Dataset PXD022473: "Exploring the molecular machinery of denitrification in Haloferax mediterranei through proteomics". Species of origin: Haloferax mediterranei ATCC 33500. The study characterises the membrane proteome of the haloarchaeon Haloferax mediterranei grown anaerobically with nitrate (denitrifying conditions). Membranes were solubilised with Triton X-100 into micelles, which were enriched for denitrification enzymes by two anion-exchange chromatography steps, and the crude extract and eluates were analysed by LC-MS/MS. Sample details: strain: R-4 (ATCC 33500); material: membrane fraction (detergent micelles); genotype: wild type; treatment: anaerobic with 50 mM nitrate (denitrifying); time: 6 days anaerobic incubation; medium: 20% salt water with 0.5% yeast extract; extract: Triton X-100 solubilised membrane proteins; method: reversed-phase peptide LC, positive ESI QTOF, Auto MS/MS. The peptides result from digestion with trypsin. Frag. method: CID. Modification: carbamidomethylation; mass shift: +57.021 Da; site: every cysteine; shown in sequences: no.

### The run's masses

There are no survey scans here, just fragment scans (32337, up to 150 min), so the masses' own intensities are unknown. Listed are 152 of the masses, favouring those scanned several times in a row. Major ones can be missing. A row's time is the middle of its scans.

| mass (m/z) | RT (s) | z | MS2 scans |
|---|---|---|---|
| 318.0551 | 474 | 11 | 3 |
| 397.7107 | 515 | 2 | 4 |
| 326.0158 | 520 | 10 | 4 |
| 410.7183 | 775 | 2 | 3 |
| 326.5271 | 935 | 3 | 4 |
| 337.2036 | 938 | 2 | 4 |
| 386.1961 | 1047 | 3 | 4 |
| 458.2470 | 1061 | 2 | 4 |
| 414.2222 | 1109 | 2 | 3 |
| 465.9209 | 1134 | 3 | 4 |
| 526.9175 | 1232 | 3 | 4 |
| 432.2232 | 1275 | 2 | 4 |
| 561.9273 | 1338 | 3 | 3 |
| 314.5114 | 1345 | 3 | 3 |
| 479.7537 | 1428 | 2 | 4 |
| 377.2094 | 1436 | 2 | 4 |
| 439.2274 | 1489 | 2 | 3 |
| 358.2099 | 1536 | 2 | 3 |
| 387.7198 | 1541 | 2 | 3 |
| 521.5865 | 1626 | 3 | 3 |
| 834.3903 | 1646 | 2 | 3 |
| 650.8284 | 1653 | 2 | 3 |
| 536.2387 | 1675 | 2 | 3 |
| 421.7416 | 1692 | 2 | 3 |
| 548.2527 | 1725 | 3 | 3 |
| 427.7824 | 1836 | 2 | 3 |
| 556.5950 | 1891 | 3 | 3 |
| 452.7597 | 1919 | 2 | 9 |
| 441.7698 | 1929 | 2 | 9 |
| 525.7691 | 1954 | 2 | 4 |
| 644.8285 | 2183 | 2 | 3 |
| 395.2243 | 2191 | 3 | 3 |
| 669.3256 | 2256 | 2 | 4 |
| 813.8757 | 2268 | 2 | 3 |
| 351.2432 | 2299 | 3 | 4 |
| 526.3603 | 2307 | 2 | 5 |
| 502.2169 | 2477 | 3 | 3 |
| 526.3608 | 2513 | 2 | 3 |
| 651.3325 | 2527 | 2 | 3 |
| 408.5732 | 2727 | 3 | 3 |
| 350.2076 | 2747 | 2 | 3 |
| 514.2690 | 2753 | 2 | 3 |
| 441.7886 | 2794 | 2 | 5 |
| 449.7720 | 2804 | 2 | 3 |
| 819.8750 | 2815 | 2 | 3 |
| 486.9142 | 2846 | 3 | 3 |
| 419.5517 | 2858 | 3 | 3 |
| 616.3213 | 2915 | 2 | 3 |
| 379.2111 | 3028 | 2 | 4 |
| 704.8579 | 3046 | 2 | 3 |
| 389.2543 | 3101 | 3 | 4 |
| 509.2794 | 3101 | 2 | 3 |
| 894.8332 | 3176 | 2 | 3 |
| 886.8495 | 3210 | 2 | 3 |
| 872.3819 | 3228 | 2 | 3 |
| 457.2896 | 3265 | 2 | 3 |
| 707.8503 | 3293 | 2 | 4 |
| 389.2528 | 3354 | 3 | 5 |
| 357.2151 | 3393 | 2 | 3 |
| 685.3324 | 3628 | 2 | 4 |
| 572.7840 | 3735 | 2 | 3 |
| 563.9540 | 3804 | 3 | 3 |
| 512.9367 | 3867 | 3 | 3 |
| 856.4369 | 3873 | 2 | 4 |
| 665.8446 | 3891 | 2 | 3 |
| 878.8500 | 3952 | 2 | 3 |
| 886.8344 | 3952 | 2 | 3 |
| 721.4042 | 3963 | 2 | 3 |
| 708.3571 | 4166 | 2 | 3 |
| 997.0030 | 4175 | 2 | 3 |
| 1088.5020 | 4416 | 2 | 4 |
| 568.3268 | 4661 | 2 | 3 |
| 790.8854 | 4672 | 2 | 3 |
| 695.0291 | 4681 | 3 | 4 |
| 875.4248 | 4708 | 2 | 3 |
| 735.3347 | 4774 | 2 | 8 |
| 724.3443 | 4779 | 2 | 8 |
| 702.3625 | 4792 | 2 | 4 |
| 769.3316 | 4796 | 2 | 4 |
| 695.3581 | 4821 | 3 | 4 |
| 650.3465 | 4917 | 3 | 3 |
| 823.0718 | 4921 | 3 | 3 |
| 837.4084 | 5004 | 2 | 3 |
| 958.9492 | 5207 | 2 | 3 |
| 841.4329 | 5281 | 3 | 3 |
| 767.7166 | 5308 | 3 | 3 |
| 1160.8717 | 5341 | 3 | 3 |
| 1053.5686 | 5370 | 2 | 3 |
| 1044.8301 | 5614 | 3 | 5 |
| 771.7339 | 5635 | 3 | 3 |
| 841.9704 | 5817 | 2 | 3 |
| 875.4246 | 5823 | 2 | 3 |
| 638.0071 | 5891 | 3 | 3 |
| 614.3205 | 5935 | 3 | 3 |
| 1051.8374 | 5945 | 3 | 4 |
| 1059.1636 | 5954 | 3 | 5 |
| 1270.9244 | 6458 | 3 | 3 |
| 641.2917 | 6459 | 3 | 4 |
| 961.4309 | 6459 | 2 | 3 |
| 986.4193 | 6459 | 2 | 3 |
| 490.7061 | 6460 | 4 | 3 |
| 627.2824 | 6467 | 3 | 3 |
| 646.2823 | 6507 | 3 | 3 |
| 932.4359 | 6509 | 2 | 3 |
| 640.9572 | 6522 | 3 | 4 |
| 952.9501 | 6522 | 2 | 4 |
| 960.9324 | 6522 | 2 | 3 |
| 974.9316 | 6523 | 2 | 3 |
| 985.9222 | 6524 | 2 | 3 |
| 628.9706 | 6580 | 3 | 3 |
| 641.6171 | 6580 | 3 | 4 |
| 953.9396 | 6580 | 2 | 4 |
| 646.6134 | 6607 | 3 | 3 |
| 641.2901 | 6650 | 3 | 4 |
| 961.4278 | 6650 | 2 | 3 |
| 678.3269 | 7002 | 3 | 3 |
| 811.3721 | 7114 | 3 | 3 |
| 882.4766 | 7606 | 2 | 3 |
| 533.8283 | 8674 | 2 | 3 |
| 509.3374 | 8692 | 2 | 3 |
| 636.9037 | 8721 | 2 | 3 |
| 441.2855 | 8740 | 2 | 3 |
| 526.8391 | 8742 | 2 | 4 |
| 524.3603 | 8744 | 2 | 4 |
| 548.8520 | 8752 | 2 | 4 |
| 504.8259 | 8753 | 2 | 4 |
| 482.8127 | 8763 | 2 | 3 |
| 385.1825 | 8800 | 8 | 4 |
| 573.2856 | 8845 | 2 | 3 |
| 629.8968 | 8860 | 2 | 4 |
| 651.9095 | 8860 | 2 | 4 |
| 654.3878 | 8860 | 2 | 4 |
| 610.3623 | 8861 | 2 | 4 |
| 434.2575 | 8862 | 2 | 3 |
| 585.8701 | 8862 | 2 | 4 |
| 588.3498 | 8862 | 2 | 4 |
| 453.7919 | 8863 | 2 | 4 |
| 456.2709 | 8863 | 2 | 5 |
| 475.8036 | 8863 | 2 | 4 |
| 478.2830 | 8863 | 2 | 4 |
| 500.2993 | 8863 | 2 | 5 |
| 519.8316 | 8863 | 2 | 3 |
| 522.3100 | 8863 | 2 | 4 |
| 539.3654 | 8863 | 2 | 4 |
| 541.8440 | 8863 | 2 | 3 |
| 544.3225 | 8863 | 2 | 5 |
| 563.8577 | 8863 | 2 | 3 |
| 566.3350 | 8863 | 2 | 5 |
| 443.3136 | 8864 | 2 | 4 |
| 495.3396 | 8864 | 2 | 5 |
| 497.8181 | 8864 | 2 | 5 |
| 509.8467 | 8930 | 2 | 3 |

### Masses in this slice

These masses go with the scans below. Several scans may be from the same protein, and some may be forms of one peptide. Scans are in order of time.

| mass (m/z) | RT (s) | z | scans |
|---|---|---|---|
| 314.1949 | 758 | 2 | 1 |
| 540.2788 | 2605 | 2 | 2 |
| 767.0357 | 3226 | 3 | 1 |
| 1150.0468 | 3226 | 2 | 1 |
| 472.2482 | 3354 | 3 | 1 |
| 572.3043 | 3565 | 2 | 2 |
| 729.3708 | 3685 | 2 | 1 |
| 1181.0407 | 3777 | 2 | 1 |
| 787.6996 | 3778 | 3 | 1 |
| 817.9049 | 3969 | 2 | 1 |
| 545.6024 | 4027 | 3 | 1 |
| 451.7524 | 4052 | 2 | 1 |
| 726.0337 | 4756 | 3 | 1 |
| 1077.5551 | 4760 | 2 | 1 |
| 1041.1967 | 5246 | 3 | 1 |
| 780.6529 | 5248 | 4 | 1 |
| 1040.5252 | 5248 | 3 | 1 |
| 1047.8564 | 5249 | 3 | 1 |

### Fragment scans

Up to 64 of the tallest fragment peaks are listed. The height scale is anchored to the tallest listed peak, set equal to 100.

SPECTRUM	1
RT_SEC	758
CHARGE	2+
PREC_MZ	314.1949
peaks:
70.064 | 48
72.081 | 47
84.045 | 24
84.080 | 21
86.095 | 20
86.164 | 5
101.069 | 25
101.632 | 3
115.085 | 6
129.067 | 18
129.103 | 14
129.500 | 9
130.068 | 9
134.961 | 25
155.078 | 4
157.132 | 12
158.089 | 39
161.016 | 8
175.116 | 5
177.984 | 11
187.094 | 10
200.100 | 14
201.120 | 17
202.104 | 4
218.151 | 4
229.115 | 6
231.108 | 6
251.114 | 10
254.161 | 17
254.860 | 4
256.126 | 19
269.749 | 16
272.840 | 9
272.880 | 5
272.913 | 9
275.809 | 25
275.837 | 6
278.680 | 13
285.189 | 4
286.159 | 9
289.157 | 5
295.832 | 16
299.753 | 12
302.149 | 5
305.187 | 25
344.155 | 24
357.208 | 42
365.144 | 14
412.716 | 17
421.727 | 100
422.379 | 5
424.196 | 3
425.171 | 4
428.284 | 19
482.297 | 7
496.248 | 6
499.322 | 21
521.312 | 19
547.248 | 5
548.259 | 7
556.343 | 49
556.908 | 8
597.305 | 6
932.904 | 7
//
Fragment matches: 556.343 = y6, 70.064 = immonium P, 101.069 = a2, 305.187 = parent-H2O 2+, 499.322 = y5, 84.080 = immonium K-NH3, 86.095 = immonium L/I, 428.284 = y4, 129.067 = b2, 201.120 = y2-NH3, 129.103 = y1-H2O, 200.100 = b3, 278.680 = y6 2+, 482.297 = y5-NH3, 218.151 = y2
Leading candidate: AGALPAK
Confidence: fair, 80%
Close rivals: none in contention

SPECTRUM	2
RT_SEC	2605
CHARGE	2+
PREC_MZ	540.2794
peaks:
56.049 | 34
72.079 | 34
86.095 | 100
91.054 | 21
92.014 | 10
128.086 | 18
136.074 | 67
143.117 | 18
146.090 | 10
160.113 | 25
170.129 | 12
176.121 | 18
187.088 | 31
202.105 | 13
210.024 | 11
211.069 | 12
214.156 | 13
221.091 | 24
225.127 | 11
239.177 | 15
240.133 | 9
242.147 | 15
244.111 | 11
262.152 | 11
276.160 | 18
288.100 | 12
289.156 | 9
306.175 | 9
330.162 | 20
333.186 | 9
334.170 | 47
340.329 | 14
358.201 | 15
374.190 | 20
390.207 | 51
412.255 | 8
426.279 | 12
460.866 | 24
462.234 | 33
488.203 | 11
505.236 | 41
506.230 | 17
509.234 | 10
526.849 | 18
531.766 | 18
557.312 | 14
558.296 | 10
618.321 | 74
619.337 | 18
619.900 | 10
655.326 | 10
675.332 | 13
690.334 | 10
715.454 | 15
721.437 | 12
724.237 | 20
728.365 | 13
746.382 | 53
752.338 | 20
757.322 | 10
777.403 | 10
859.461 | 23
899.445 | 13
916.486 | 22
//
Fragment matches: 86.095 = immonium L/I, 618.321 = y6, 136.074 = immonium Y, 746.382 = y7, 390.207 = y4, 334.170 = b3, 505.236 = y5, 462.234 = b4, 221.091 = b2, 859.461 = y8, 916.486 = y9, 531.766 = parent-NH3 2+, 242.147 = internal-LQ, 557.312 = b5-H2O, 214.156 = internal-LQ-CO, 899.445 = y9-NH3, 728.365 = y7-H2O, 488.203 = y5-NH3, 558.296 = b5-NH3, 690.334 = b6, 333.186 = y3, 412.255 = internal-GLQL
Leading candidate: YGLQLDGGTR
Confidence: firm, 99%
Close rivals: none in contention

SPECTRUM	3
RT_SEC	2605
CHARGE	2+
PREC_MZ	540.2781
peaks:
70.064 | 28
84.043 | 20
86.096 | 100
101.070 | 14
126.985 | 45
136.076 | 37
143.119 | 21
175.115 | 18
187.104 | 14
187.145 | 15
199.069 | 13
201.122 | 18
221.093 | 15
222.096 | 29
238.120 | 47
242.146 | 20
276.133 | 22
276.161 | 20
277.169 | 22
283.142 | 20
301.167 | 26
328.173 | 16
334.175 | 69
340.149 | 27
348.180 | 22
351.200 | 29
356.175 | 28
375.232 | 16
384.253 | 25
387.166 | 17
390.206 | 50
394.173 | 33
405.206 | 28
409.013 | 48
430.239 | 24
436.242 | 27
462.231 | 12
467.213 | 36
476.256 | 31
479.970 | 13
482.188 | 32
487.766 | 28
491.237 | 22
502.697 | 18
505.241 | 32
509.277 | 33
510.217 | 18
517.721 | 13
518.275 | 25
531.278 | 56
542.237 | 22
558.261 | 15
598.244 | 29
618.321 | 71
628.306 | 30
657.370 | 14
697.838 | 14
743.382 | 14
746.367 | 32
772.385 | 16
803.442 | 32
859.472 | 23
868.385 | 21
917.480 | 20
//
Same precursor as scan 2 and at about the same time. Shared peaks include scan 2's b2, b3, b4, y4, y5, y6, y7 and y8.
Fragment matches: 86.096 = immonium L/I, 618.321 = y6, 334.175 = b3, 531.278 = parent-H2O 2+, 390.206 = y4, 136.076 = immonium Y, 505.241 = y5, 746.367 = y7, 430.239 = y8 2+, 859.472 = y8, 276.161 = y2, 221.093 = b2, 101.070 = immonium Q, 462.231 = b4
Leading candidate: YGLQLDGGTR
Confidence: firm, 99%
Close rivals: none in contention

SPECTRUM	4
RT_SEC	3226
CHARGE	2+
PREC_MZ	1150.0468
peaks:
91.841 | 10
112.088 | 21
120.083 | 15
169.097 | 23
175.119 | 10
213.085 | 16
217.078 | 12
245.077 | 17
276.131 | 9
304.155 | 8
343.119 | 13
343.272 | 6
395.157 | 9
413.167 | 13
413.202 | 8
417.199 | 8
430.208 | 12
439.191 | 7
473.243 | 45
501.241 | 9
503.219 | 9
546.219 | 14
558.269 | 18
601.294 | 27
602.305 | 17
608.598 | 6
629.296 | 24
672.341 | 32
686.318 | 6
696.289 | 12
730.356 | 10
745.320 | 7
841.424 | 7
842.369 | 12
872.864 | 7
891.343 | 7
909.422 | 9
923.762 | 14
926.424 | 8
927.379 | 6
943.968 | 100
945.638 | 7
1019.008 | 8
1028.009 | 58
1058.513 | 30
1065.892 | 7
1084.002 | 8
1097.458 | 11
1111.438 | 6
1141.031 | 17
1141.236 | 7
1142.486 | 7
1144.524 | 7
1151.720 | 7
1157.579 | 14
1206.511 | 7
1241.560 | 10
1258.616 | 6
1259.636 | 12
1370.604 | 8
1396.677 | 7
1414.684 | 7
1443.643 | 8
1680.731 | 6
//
Fragment matches: 943.968 = y19 2+, 1028.009 = y21 2+, 473.243 = y5, 672.341 = y7, 1058.513 = y11, 601.294 = y6, 629.296 = internal-PGFQQA, 169.097 = internal-PA, 1141.031 = parent-H2O 2+, 245.077 = b2, 120.083 = immonium F, 1157.579 = y12, 413.167 = b4, 696.289 = b7-H2O, 842.369 = b8, 430.208 = internal-PGFQ, 217.078 = a2, 1241.560 = b12, 175.119 = y1, 395.157 = b4-H2O, 276.131 = internal-FQ, 1370.604 = b13, 1084.002 = y22-NH3 2+, 1019.008 = y21-H2O 2+, 1142.486 = b11, 1258.616 = y13
Leading candidate: DEPAPGFQQATVETGVAQPGGSR
Confidence: firm, 99%
Close rivals: none in contention

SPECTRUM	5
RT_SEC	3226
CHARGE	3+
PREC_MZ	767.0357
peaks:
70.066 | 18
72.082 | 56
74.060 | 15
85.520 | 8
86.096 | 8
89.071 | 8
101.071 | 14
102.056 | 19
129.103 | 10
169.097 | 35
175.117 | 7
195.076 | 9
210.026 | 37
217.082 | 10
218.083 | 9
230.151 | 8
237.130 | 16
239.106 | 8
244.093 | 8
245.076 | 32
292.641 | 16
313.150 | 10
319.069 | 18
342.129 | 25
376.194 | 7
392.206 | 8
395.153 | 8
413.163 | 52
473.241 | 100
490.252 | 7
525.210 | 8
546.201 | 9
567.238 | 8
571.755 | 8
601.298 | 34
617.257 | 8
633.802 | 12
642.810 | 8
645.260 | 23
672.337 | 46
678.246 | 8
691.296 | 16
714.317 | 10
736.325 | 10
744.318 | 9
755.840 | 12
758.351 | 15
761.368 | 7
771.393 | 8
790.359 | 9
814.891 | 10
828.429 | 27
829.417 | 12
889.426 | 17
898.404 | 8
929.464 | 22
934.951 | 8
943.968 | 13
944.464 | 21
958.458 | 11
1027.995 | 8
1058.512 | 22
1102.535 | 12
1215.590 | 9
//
Same neutral mass as scan 4, in a different charge state and at about the same time. Recurring here: that scan's b4, y1, y5, y6, y7, y11, y19 2+ and y21 2+.
Fragment matches: 473.241 = y5, 72.082 = immonium V, 413.163 = b4, 672.337 = y7, 169.097 = internal-PA, 601.298 = y6, 245.076 = b2, 828.429 = y9, 342.129 = b3, 929.464 = y10, 1058.512 = y11, 944.464 = y19 2+ iso1, 102.056 = immonium E, 70.066 = immonium P, 237.130 = y5 2+, 292.641 = y6-NH3 2+, 74.060 = immonium T, 101.071 = immonium Q, 943.968 = y19 2+, 714.317 = b7, 217.082 = a2, 1027.995 = y21 2+, 567.238 = b6, 771.393 = y8, 934.951 = y19-H2O 2+, 395.153 = b4-H2O, 376.194 = y4, 175.117 = y1, 761.368 = parent-NH3 3+
Leading candidate: DEPAPGFQQATVETGVAQPGGSR
Confidence: firm, 99%
Close rivals: none in contention

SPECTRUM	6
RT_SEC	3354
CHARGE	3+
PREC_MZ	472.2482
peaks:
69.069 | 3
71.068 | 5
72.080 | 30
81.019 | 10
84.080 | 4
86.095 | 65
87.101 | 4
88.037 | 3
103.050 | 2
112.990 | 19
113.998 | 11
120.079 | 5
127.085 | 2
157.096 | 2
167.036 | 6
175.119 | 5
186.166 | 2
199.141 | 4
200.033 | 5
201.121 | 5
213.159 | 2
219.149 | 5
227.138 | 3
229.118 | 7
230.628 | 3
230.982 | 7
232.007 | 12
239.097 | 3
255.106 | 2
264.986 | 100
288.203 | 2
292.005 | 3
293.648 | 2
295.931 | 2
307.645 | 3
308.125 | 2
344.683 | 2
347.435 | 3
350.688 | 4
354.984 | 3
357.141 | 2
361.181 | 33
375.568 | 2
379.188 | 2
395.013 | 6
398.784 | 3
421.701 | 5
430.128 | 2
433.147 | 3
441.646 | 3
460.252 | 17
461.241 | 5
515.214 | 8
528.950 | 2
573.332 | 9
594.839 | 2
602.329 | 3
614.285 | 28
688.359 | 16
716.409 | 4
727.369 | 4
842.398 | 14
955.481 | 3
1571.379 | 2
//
Fragment matches: 86.095 = immonium L/I, 361.181 = y3, 72.080 = immonium V, 614.285 = b5, 460.252 = y4, 688.359 = y6, 842.398 = b7, 573.332 = y5, 515.214 = b4, 229.118 = internal-ID, 201.121 = internal-ID-CO, 175.119 = y1, 421.701 = b7 2+, 727.369 = b6, 307.645 = b5 2+, 955.481 = b8, 88.037 = a1, 230.628 = y4 2+, 213.159 = internal-VI, 255.106 = b2-NH3, 344.683 = y6 2+, 157.096 = internal-VG
Leading candidate: DRQDVIDLVGER
Confidence: firm, 99%
Close rivals: none in contention

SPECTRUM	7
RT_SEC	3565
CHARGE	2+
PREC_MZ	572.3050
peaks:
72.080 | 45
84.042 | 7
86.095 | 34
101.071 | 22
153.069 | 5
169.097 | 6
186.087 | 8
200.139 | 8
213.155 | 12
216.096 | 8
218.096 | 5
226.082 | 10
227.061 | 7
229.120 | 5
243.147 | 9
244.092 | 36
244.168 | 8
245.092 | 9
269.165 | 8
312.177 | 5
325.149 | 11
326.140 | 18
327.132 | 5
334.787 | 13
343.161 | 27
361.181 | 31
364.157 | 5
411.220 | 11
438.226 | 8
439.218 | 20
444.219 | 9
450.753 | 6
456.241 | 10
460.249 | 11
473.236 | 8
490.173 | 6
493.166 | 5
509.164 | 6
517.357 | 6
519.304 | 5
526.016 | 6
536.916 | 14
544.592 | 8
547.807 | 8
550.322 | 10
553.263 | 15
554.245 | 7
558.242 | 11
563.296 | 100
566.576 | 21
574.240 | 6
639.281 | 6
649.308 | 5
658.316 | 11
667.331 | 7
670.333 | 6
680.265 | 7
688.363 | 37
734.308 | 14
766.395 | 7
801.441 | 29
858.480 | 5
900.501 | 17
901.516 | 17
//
Relative to scan 6, this peptide measures about 271.13 Da lighter. Shared peaks include scan 6's y3, y4 and y6. Moved by the same mass: scan 6's b4 to 244.092 (b2 here), b5 to 343.161 (b3 here), b6 to 456.241 (b4 here).
Fragment matches: 563.296 = parent-H2O 2+, 72.080 = immonium V, 688.363 = y6, 244.092 = b2, 86.095 = immonium L/I, 361.181 = y3, 801.441 = y7, 343.161 = b3, 101.071 = a1, 439.218 = b4-NH3, 326.140 = b3-NH3, 900.501 = y8, 553.263 = b5-H2O, 325.149 = b3-H2O, 460.249 = y4, 456.241 = b4, 226.082 = b2-H2O, 216.096 = a2, 438.226 = b4-H2O, 667.331 = b6-NH3, 554.245 = b5-NH3, 766.395 = b7-NH3, 227.061 = b2-NH3, 450.753 = y8 2+
Leading candidate: QDVIDLVGER
Confidence: firm, 99%
Close rivals: none in contention

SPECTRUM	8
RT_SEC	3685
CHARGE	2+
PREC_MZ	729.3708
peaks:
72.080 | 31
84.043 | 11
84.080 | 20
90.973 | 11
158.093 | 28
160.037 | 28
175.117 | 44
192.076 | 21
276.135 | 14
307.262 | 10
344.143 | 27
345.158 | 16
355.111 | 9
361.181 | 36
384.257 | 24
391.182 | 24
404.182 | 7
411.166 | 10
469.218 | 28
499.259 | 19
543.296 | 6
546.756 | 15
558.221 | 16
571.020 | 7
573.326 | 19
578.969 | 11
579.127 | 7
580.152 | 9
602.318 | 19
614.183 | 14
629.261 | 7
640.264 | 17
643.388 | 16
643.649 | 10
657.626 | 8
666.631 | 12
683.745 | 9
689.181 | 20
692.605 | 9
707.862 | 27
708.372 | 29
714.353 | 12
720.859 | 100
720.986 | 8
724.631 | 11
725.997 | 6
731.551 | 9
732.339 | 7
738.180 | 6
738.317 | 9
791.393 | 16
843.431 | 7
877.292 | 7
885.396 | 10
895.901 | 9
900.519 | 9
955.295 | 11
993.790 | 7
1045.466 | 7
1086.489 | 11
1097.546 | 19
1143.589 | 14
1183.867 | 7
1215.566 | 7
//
Fragment matches: 720.859 = parent-NH3 2+, 175.117 = y1, 361.181 = y3, 72.080 = immonium V, 158.093 = y1-NH3, 1097.546 = b9, 499.259 = y9-H2O 2+, 573.326 = y5, 640.264 = b5-NH3, 558.221 = b4, 1143.589 = y10, 84.043 = immonium E-H2O, 885.396 = b7
Leading candidate: [+43.0058]-DRQDVIDLVGER
Confidence: speculative, 35%
Close rivals: none in contention

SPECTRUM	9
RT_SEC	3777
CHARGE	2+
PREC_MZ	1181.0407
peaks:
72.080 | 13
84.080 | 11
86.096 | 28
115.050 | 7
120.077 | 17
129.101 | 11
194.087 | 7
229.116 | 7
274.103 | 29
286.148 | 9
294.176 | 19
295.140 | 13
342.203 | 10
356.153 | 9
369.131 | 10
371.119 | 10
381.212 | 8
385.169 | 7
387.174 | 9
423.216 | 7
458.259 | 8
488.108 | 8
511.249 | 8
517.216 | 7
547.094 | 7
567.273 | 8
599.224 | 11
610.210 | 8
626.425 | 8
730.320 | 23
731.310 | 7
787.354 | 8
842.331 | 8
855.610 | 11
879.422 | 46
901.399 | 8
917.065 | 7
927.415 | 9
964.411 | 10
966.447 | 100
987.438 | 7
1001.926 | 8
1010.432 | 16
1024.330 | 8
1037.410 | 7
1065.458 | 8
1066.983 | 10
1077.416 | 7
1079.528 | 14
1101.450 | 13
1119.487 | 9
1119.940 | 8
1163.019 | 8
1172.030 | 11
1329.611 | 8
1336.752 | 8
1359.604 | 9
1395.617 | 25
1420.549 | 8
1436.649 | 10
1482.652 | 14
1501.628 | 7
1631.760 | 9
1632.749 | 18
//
Fragment matches: 966.447 = y9, 879.422 = y8, 274.103 = internal-SGE, 86.096 = immonium L/I, 1395.617 = b14, 730.320 = b7, 294.176 = y2, 120.077 = immonium F, 1010.432 = y20 2+, 1079.528 = y10, 1482.652 = b15, 1101.450 = b12-H2O, 1172.030 = parent-H2O 2+, 84.080 = immonium K-NH3, 129.101 = y1-H2O, 1066.983 = y21 2+, 342.203 = b3, 927.415 = b10-H2O, 1631.760 = y16, 1119.487 = b12, 1001.926 = y20-NH3 2+, 787.354 = b8, 567.273 = y5, 1329.611 = y12, 381.212 = y3, 115.050 = internal-GG, 229.116 = b2
Leading candidate: LDLSGEDGGTSSYISPSQGESFK
Confidence: firm, 99%
Close rivals: none in contention

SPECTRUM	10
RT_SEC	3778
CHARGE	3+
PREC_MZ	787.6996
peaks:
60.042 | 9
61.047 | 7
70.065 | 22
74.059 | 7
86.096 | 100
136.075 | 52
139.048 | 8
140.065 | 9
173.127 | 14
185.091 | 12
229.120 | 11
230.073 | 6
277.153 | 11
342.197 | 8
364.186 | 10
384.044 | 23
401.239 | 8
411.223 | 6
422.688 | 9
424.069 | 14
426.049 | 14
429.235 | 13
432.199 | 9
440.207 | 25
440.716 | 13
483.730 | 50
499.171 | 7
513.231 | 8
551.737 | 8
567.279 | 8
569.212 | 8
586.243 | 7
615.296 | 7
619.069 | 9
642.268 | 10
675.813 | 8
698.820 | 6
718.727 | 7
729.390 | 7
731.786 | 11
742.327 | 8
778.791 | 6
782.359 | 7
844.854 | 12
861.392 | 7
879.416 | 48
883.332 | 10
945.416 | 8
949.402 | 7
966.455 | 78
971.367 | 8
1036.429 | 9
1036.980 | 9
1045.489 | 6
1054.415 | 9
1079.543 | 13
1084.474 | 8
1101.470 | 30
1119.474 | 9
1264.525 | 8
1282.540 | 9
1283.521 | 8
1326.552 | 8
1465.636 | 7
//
Same neutral mass as scan 9, in a different charge state and at about the same time. Recurring here: that scan's b2, b3, b12, y5, y8, y9 and y10.
Fragment matches: 86.096 = immonium L/I, 966.455 = y9, 136.075 = immonium Y, 483.730 = y9 2+, 879.416 = y8, 1101.470 = b12-H2O, 440.207 = y8 2+, 70.065 = immonium P, 1079.543 = y10, 429.235 = b4, 185.091 = internal-SP, 277.153 = y2-NH3, 229.120 = b2, 364.186 = y3-NH3, 1119.474 = b12, 1282.540 = b13, 567.279 = y5, 945.416 = b10, 401.239 = a4, 342.197 = b3, 1264.525 = b13-H2O, 782.359 = y7, 586.243 = internal-PSQGES, 615.296 = b6, 74.059 = y1 2+, 411.223 = b4-H2O
Leading candidate: LDLSGEDGGTSSYISPSQGESFK
Confidence: firm, 99%
Close rivals: none in contention

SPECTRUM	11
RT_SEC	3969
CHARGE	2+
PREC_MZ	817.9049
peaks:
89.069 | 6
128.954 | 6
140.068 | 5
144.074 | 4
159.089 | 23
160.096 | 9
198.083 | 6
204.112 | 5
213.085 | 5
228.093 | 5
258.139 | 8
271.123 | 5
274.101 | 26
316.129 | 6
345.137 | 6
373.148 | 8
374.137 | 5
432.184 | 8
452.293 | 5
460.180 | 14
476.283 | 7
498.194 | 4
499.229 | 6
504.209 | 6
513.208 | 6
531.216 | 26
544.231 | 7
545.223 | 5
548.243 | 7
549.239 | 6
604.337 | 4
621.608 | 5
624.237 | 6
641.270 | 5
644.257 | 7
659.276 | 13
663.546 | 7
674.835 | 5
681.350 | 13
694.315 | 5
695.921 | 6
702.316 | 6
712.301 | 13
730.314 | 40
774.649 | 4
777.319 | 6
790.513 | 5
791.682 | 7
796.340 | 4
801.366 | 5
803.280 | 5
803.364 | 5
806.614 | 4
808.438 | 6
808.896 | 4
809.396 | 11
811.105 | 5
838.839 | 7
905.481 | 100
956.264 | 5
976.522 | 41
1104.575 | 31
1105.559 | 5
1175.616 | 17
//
Fragment matches: 905.481 = y8, 976.522 = y9, 730.314 = b7, 1104.575 = y10, 531.216 = b5, 274.101 = b3, 159.089 = immonium W, 1175.616 = y11, 460.180 = b4, 659.276 = b6, 712.301 = b7-H2O, 681.350 = y12 2+, 809.396 = parent-NH3 2+, 373.148 = internal-GEW, 432.184 = a4, 476.283 = y4, 513.208 = b5-H2O, 808.438 = y7, 702.316 = a7, 316.129 = internal-EW, 641.270 = b6-H2O, 604.337 = y5, 808.896 = parent-H2O 2+
Leading candidate: SGEWAQAPGFQLSTR
Confidence: firm, 99%
Close rivals: none in contention

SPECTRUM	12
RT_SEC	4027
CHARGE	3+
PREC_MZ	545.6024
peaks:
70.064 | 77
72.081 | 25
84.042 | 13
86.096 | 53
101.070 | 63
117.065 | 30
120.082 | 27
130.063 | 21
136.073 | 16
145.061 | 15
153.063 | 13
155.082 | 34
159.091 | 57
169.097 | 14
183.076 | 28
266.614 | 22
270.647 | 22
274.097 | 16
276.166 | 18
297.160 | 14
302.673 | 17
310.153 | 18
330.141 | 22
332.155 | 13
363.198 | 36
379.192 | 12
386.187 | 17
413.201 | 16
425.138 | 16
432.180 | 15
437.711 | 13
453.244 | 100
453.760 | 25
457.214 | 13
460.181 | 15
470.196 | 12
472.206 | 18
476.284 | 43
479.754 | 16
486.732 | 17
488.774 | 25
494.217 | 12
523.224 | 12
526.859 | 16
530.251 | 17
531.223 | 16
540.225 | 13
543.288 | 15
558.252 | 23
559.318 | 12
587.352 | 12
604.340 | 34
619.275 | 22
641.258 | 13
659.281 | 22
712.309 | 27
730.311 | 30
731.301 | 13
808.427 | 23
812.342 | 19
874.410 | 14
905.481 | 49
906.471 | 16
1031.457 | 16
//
The same neutral mass as scan 11, in a different charge state. The peaks in common include scan 11's b4, b5, b6, b7, y4, y5, y7 and y8.
Fragment matches: 453.244 = y8 2+, 70.064 = immonium P, 101.070 = immonium Q, 159.091 = immonium W, 86.096 = immonium L/I, 905.481 = y8, 476.284 = y4, 363.198 = y3, 155.082 = internal-PG, 604.340 = y5, 730.311 = b7, 117.065 = a2, 712.309 = b7-H2O, 120.082 = immonium F, 808.427 = y7, 659.281 = b6, 276.166 = y2, 302.673 = y5 2+, 531.223 = b5, 1031.457 = b10, 479.754 = y9-H2O 2+, 543.288 = internal-PGFQL, 145.061 = b2, 460.181 = b4, 169.097 = internal-AP
Leading candidate: SGEWAQAPGFQLSTR
Confidence: firm, 99%
Close rivals: none in contention

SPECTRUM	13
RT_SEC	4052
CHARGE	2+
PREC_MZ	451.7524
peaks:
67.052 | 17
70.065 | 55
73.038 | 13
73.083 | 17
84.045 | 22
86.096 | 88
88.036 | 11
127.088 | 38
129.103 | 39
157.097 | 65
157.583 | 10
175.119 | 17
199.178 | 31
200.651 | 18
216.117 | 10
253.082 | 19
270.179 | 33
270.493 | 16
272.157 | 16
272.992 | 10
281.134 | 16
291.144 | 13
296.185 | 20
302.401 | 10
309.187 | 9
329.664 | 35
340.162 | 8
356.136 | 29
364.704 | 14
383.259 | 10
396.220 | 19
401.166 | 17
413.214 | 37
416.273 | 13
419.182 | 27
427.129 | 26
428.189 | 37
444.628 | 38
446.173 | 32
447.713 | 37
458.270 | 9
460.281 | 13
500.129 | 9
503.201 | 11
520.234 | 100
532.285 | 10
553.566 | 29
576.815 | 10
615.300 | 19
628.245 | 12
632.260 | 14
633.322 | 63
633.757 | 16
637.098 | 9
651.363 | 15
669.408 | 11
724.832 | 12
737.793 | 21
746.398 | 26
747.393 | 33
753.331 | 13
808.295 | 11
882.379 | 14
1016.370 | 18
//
Fragment matches: 520.234 = y4, 86.096 = immonium L/I, 157.097 = b1, 633.322 = y5, 129.103 = a1, 270.179 = b2, 419.182 = y3, 746.398 = y6, 84.045 = immonium E-H2O, 615.300 = y5-H2O, 175.119 = y1, 364.704 = y6-H2O 2+, 503.201 = y4-NH3, 383.259 = b3
Leading candidate: [+43.0058]-LLLTEDR
Confidence: good, 85%
Close rivals: none in contention

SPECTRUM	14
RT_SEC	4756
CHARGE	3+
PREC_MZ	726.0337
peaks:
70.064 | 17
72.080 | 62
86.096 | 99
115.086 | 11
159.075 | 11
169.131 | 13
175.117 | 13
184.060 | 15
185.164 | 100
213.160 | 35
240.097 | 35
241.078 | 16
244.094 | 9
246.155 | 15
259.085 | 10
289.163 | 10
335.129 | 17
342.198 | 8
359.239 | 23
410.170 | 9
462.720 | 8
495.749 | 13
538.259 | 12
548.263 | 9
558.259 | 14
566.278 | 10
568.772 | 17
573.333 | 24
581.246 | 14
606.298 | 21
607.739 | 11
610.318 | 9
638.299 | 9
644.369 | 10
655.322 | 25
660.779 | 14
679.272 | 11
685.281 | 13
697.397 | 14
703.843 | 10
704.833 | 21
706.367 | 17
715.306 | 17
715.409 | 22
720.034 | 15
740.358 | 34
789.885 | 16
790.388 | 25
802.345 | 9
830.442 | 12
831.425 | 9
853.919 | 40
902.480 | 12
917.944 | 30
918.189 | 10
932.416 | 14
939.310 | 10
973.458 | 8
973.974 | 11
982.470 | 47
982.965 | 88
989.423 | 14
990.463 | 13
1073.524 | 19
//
Fragment matches: 185.164 = a2, 86.096 = immonium L/I, 982.965 = y19 2+ iso1, 72.080 = immonium V, 982.470 = y19 2+, 853.919 = y17 2+, 213.160 = b2, 740.358 = y15 2+, 917.944 = y18 2+, 790.388 = y16 2+ iso1, 573.333 = y5, 359.239 = y3, 715.409 = y7, 704.833 = y14 2+, 1073.524 = y11, 789.885 = y16 2+, 720.034 = parent-H2O 3+, 246.155 = y2, 697.397 = b6, 175.117 = y1, 830.442 = y8, 973.974 = y19-NH3 2+, 644.369 = y6, 244.094 = internal-DGA, 342.198 = b3, 973.458 = b9-NH3
Leading candidate: VIEQQVAAELDGADAADVIAR + a sodium ion in place of a proton (+21.982 Da) (site open)
Confidence: good, 90%
Close rivals: none in contention

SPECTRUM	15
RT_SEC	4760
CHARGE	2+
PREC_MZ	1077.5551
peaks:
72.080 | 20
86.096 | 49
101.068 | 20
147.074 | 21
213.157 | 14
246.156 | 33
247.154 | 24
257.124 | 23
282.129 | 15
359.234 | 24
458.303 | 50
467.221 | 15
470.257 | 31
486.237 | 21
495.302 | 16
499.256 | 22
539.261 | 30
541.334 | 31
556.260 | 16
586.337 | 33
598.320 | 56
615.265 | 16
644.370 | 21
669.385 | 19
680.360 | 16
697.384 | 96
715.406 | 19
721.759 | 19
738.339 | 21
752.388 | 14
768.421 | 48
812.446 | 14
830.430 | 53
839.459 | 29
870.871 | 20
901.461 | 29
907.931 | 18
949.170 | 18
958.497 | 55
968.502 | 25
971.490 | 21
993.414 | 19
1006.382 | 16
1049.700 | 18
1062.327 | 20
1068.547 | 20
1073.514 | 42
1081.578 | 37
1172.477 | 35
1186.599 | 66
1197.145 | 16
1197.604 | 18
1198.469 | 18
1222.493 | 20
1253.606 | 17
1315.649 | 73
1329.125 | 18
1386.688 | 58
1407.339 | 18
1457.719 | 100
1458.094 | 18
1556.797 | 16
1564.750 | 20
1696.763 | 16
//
Against scan 14, the neutral mass is about 21.98 Da lighter. Shared peaks include that scan's b2, b6, y2, y3, y6, y7, y8 and y11. Moved by the same mass, divided by the ion's charge: scan 14's y19 2+ to 971.490.
Fragment matches: 1457.719 = y15, 697.384 = b6, 1315.649 = y13, 1186.599 = y12, 1386.688 = y14, 598.320 = b5, 958.497 = y10, 830.430 = y8, 458.303 = y4, 86.096 = immonium L/I, 768.421 = b7, 1073.514 = y11, 1081.578 = b10, 246.156 = y2, 470.257 = b4, 839.459 = b8, 901.461 = y9, 968.502 = b9, 359.234 = y3, 257.124 = internal-QQ, 971.490 = y19 2+, 644.370 = y6, 1068.547 = parent-H2O 2+, 1564.750 = b16-NH3, 72.080 = immonium V, 715.406 = y7, 669.385 = a6, 680.360 = b6-NH3, 1556.797 = y16, 213.157 = b2
Leading candidate: VIEQQVAAELDGADAADVIAR
Confidence: firm, 99%
Close rivals: none in contention

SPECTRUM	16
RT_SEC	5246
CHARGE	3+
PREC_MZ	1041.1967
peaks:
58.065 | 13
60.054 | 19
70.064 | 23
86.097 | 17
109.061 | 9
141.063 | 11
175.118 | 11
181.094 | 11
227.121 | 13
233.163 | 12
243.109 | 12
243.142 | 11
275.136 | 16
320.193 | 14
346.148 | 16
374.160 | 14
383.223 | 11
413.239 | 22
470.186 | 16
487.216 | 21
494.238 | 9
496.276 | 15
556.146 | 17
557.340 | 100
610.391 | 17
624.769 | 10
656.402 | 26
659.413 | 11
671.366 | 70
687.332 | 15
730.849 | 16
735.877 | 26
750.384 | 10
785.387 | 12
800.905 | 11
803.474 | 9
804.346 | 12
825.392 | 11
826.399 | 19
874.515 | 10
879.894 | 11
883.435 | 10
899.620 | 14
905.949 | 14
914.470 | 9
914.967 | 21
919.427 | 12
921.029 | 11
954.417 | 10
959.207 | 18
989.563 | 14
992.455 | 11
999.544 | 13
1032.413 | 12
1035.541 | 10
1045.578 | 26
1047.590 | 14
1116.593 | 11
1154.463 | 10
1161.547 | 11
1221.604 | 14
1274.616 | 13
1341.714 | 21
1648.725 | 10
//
Fragment matches: 557.340 = y5, 671.366 = y14 2+, 656.402 = y6, 1045.578 = y11, 70.064 = immonium P, 413.239 = b4, 1341.714 = y14, 914.967 = y19 2+ iso1, 826.399 = b8-H2O, 86.097 = immonium L/I, 496.276 = b5-H2O, 905.949 = y19-NH3 2+, 320.193 = y6-NH3 2+, 1274.616 = b12-H2O, 243.109 = internal-AGGG, 1161.547 = b11-H2O, 175.118 = y1, 874.515 = y8, 914.470 = y19 2+, 803.474 = y7
Leading candidate: EAVLTQSDFTSIGTAQEPQAGGGAFVPVSVR picked at isotope +2
Confidence: good, 90%
Close rivals: none in contention

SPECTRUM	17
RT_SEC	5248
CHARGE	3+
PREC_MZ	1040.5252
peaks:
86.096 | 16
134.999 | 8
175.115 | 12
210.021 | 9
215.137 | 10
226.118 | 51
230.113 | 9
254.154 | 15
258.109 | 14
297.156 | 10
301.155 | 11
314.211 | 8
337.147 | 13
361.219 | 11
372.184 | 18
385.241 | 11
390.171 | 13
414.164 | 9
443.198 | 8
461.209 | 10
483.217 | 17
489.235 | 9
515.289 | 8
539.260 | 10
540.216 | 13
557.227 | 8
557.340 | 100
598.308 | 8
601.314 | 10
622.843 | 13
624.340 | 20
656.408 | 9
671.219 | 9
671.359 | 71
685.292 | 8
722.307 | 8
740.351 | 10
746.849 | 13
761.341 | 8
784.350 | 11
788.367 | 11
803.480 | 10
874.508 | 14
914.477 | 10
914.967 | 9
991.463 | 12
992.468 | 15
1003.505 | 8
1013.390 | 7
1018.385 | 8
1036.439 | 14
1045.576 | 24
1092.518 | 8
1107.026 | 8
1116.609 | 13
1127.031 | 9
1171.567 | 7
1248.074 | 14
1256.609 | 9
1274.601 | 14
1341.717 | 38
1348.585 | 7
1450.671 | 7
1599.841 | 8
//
Fragment matches: 557.340 = y5, 671.359 = y14 2+, 226.118 = internal-PQ, 1341.717 = y14, 1045.576 = y11, 624.340 = b6-H2O, 483.217 = internal-QEPQ, 86.096 = immonium L/I, 258.109 = internal-QE, 874.508 = y8, 1116.609 = y12, 622.843 = y13 2+, 991.463 = b9, 385.241 = internal-AVLT, 361.219 = y3, 803.480 = y7, 215.137 = internal-LT, 297.156 = internal-PQA, 914.477 = y19 2+, 230.113 = internal-TQ, 656.408 = y6, 1092.518 = b10
Leading candidate: EAVLTQSDFTSIGTAQEPQAGGGAFVPVSVR
Confidence: good, 90%
Close rivals: none in contention

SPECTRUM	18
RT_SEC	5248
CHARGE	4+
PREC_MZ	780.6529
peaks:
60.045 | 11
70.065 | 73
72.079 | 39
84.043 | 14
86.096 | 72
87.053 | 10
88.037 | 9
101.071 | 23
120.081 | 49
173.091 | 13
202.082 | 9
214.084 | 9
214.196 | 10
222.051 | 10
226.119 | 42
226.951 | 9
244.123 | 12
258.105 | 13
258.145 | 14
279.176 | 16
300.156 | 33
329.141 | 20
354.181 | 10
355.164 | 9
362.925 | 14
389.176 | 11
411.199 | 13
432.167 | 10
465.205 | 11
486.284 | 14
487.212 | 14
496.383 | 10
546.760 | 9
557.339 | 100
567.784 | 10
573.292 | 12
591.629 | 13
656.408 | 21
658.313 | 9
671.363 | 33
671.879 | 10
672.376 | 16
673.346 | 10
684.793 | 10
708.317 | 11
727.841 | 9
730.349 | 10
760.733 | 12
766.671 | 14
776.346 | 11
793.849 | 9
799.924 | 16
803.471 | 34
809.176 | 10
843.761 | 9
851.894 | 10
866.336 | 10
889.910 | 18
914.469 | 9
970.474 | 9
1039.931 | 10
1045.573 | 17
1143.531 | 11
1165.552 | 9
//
Same neutral mass as scan 17, in a different charge state and at about the same time. Shared peaks include scan 17's y5, y6, y7, y11, y14 2+ and y19 2+.
Fragment matches: 557.339 = y5, 70.065 = immonium P, 86.096 = immonium L/I, 120.081 = immonium F, 226.119 = internal-PQ, 72.079 = immonium V, 803.471 = y7, 300.156 = b3, 671.363 = y14 2+, 101.071 = immonium Q, 656.408 = y6, 1045.573 = y11, 279.176 = y5 2+, 799.924 = y16 2+, 84.043 = immonium E-H2O, 258.145 = internal-SIG, 173.091 = a2, 411.199 = internal-PQAGG, 60.045 = immonium S, 914.469 = y19 2+
Leading candidate: EAVLTQSDFTSIGTAQEPQAGGGAFVPVSVR
Confidence: good, 90%
Close rivals: none in contention

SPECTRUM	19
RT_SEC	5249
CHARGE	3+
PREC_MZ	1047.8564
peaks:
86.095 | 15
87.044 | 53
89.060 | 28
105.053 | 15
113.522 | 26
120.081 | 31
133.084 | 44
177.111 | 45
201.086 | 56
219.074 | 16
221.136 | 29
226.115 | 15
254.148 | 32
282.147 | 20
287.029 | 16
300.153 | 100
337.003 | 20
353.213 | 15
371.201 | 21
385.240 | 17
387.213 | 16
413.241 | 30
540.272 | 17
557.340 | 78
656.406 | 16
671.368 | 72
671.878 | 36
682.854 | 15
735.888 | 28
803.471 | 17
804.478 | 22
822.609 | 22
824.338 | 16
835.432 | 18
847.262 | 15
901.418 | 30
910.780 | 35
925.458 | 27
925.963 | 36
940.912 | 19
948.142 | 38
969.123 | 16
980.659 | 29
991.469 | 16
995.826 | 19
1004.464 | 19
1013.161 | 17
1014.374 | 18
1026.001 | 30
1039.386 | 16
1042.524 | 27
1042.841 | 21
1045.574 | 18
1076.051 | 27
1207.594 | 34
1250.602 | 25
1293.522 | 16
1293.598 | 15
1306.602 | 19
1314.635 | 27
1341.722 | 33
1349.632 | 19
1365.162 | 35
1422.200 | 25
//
Fragment matches: no ion series assigned
Leading candidate: none found

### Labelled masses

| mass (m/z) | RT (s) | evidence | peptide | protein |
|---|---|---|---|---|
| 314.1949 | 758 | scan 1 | AGALPAK (uncertain) | secD, if the peptide is right |
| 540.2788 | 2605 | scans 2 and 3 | YGLQLDGGTR | secD |
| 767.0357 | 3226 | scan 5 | DEPAPGFQQATVETGVAQPGGSR | secD |
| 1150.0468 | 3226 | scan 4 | DEPAPGFQQATVETGVAQPGGSR | secD |
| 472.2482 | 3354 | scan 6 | DRQDVIDLVGER | secD |
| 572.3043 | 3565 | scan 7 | QDVIDLVGER | secD |
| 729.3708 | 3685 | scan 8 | [+43.0058]-DRQDVIDLVGER (only a guess) | secD, if the peptide is right |
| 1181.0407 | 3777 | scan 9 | LDLSGEDGGTSSYISPSQGESFK | secD |
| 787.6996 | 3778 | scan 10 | LDLSGEDGGTSSYISPSQGESFK | secD |
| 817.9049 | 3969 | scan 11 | SGEWAQAPGFQLSTR | secD |
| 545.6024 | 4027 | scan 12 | SGEWAQAPGFQLSTR | secD |
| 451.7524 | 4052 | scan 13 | [+43.0058]-LLLTEDR | secD |
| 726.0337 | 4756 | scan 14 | VIEQQVAAELDGADAADVIAR with a sodium ion in place of a proton (+21.982 Da); the site is not settled | secD |
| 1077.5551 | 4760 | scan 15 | VIEQQVAAELDGADAADVIAR | secD |
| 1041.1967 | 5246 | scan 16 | EAVLTQSDFTSIGTAQEPQAGGGAFVPVSVR picked at isotope +2 | secD |
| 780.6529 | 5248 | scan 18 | EAVLTQSDFTSIGTAQEPQAGGGAFVPVSVR | secD |
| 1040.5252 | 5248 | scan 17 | EAVLTQSDFTSIGTAQEPQAGGGAFVPVSVR | secD |
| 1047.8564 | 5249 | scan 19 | unlabelled | - |

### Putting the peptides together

- Scans 2, 3, 4, 5, 6, 7, 9, 10, 11, 12, 13, 14, 15, 16, 17 and 18: 9 peptides of Protein-export membrane protein SecD (secD, I3R6A1). These scans cover residues 46-55, 77-97, 181-192, 215-268, 308-322, 343-365 and 517-523 of its 523 residues. Scans 1 and 8 may belong here too.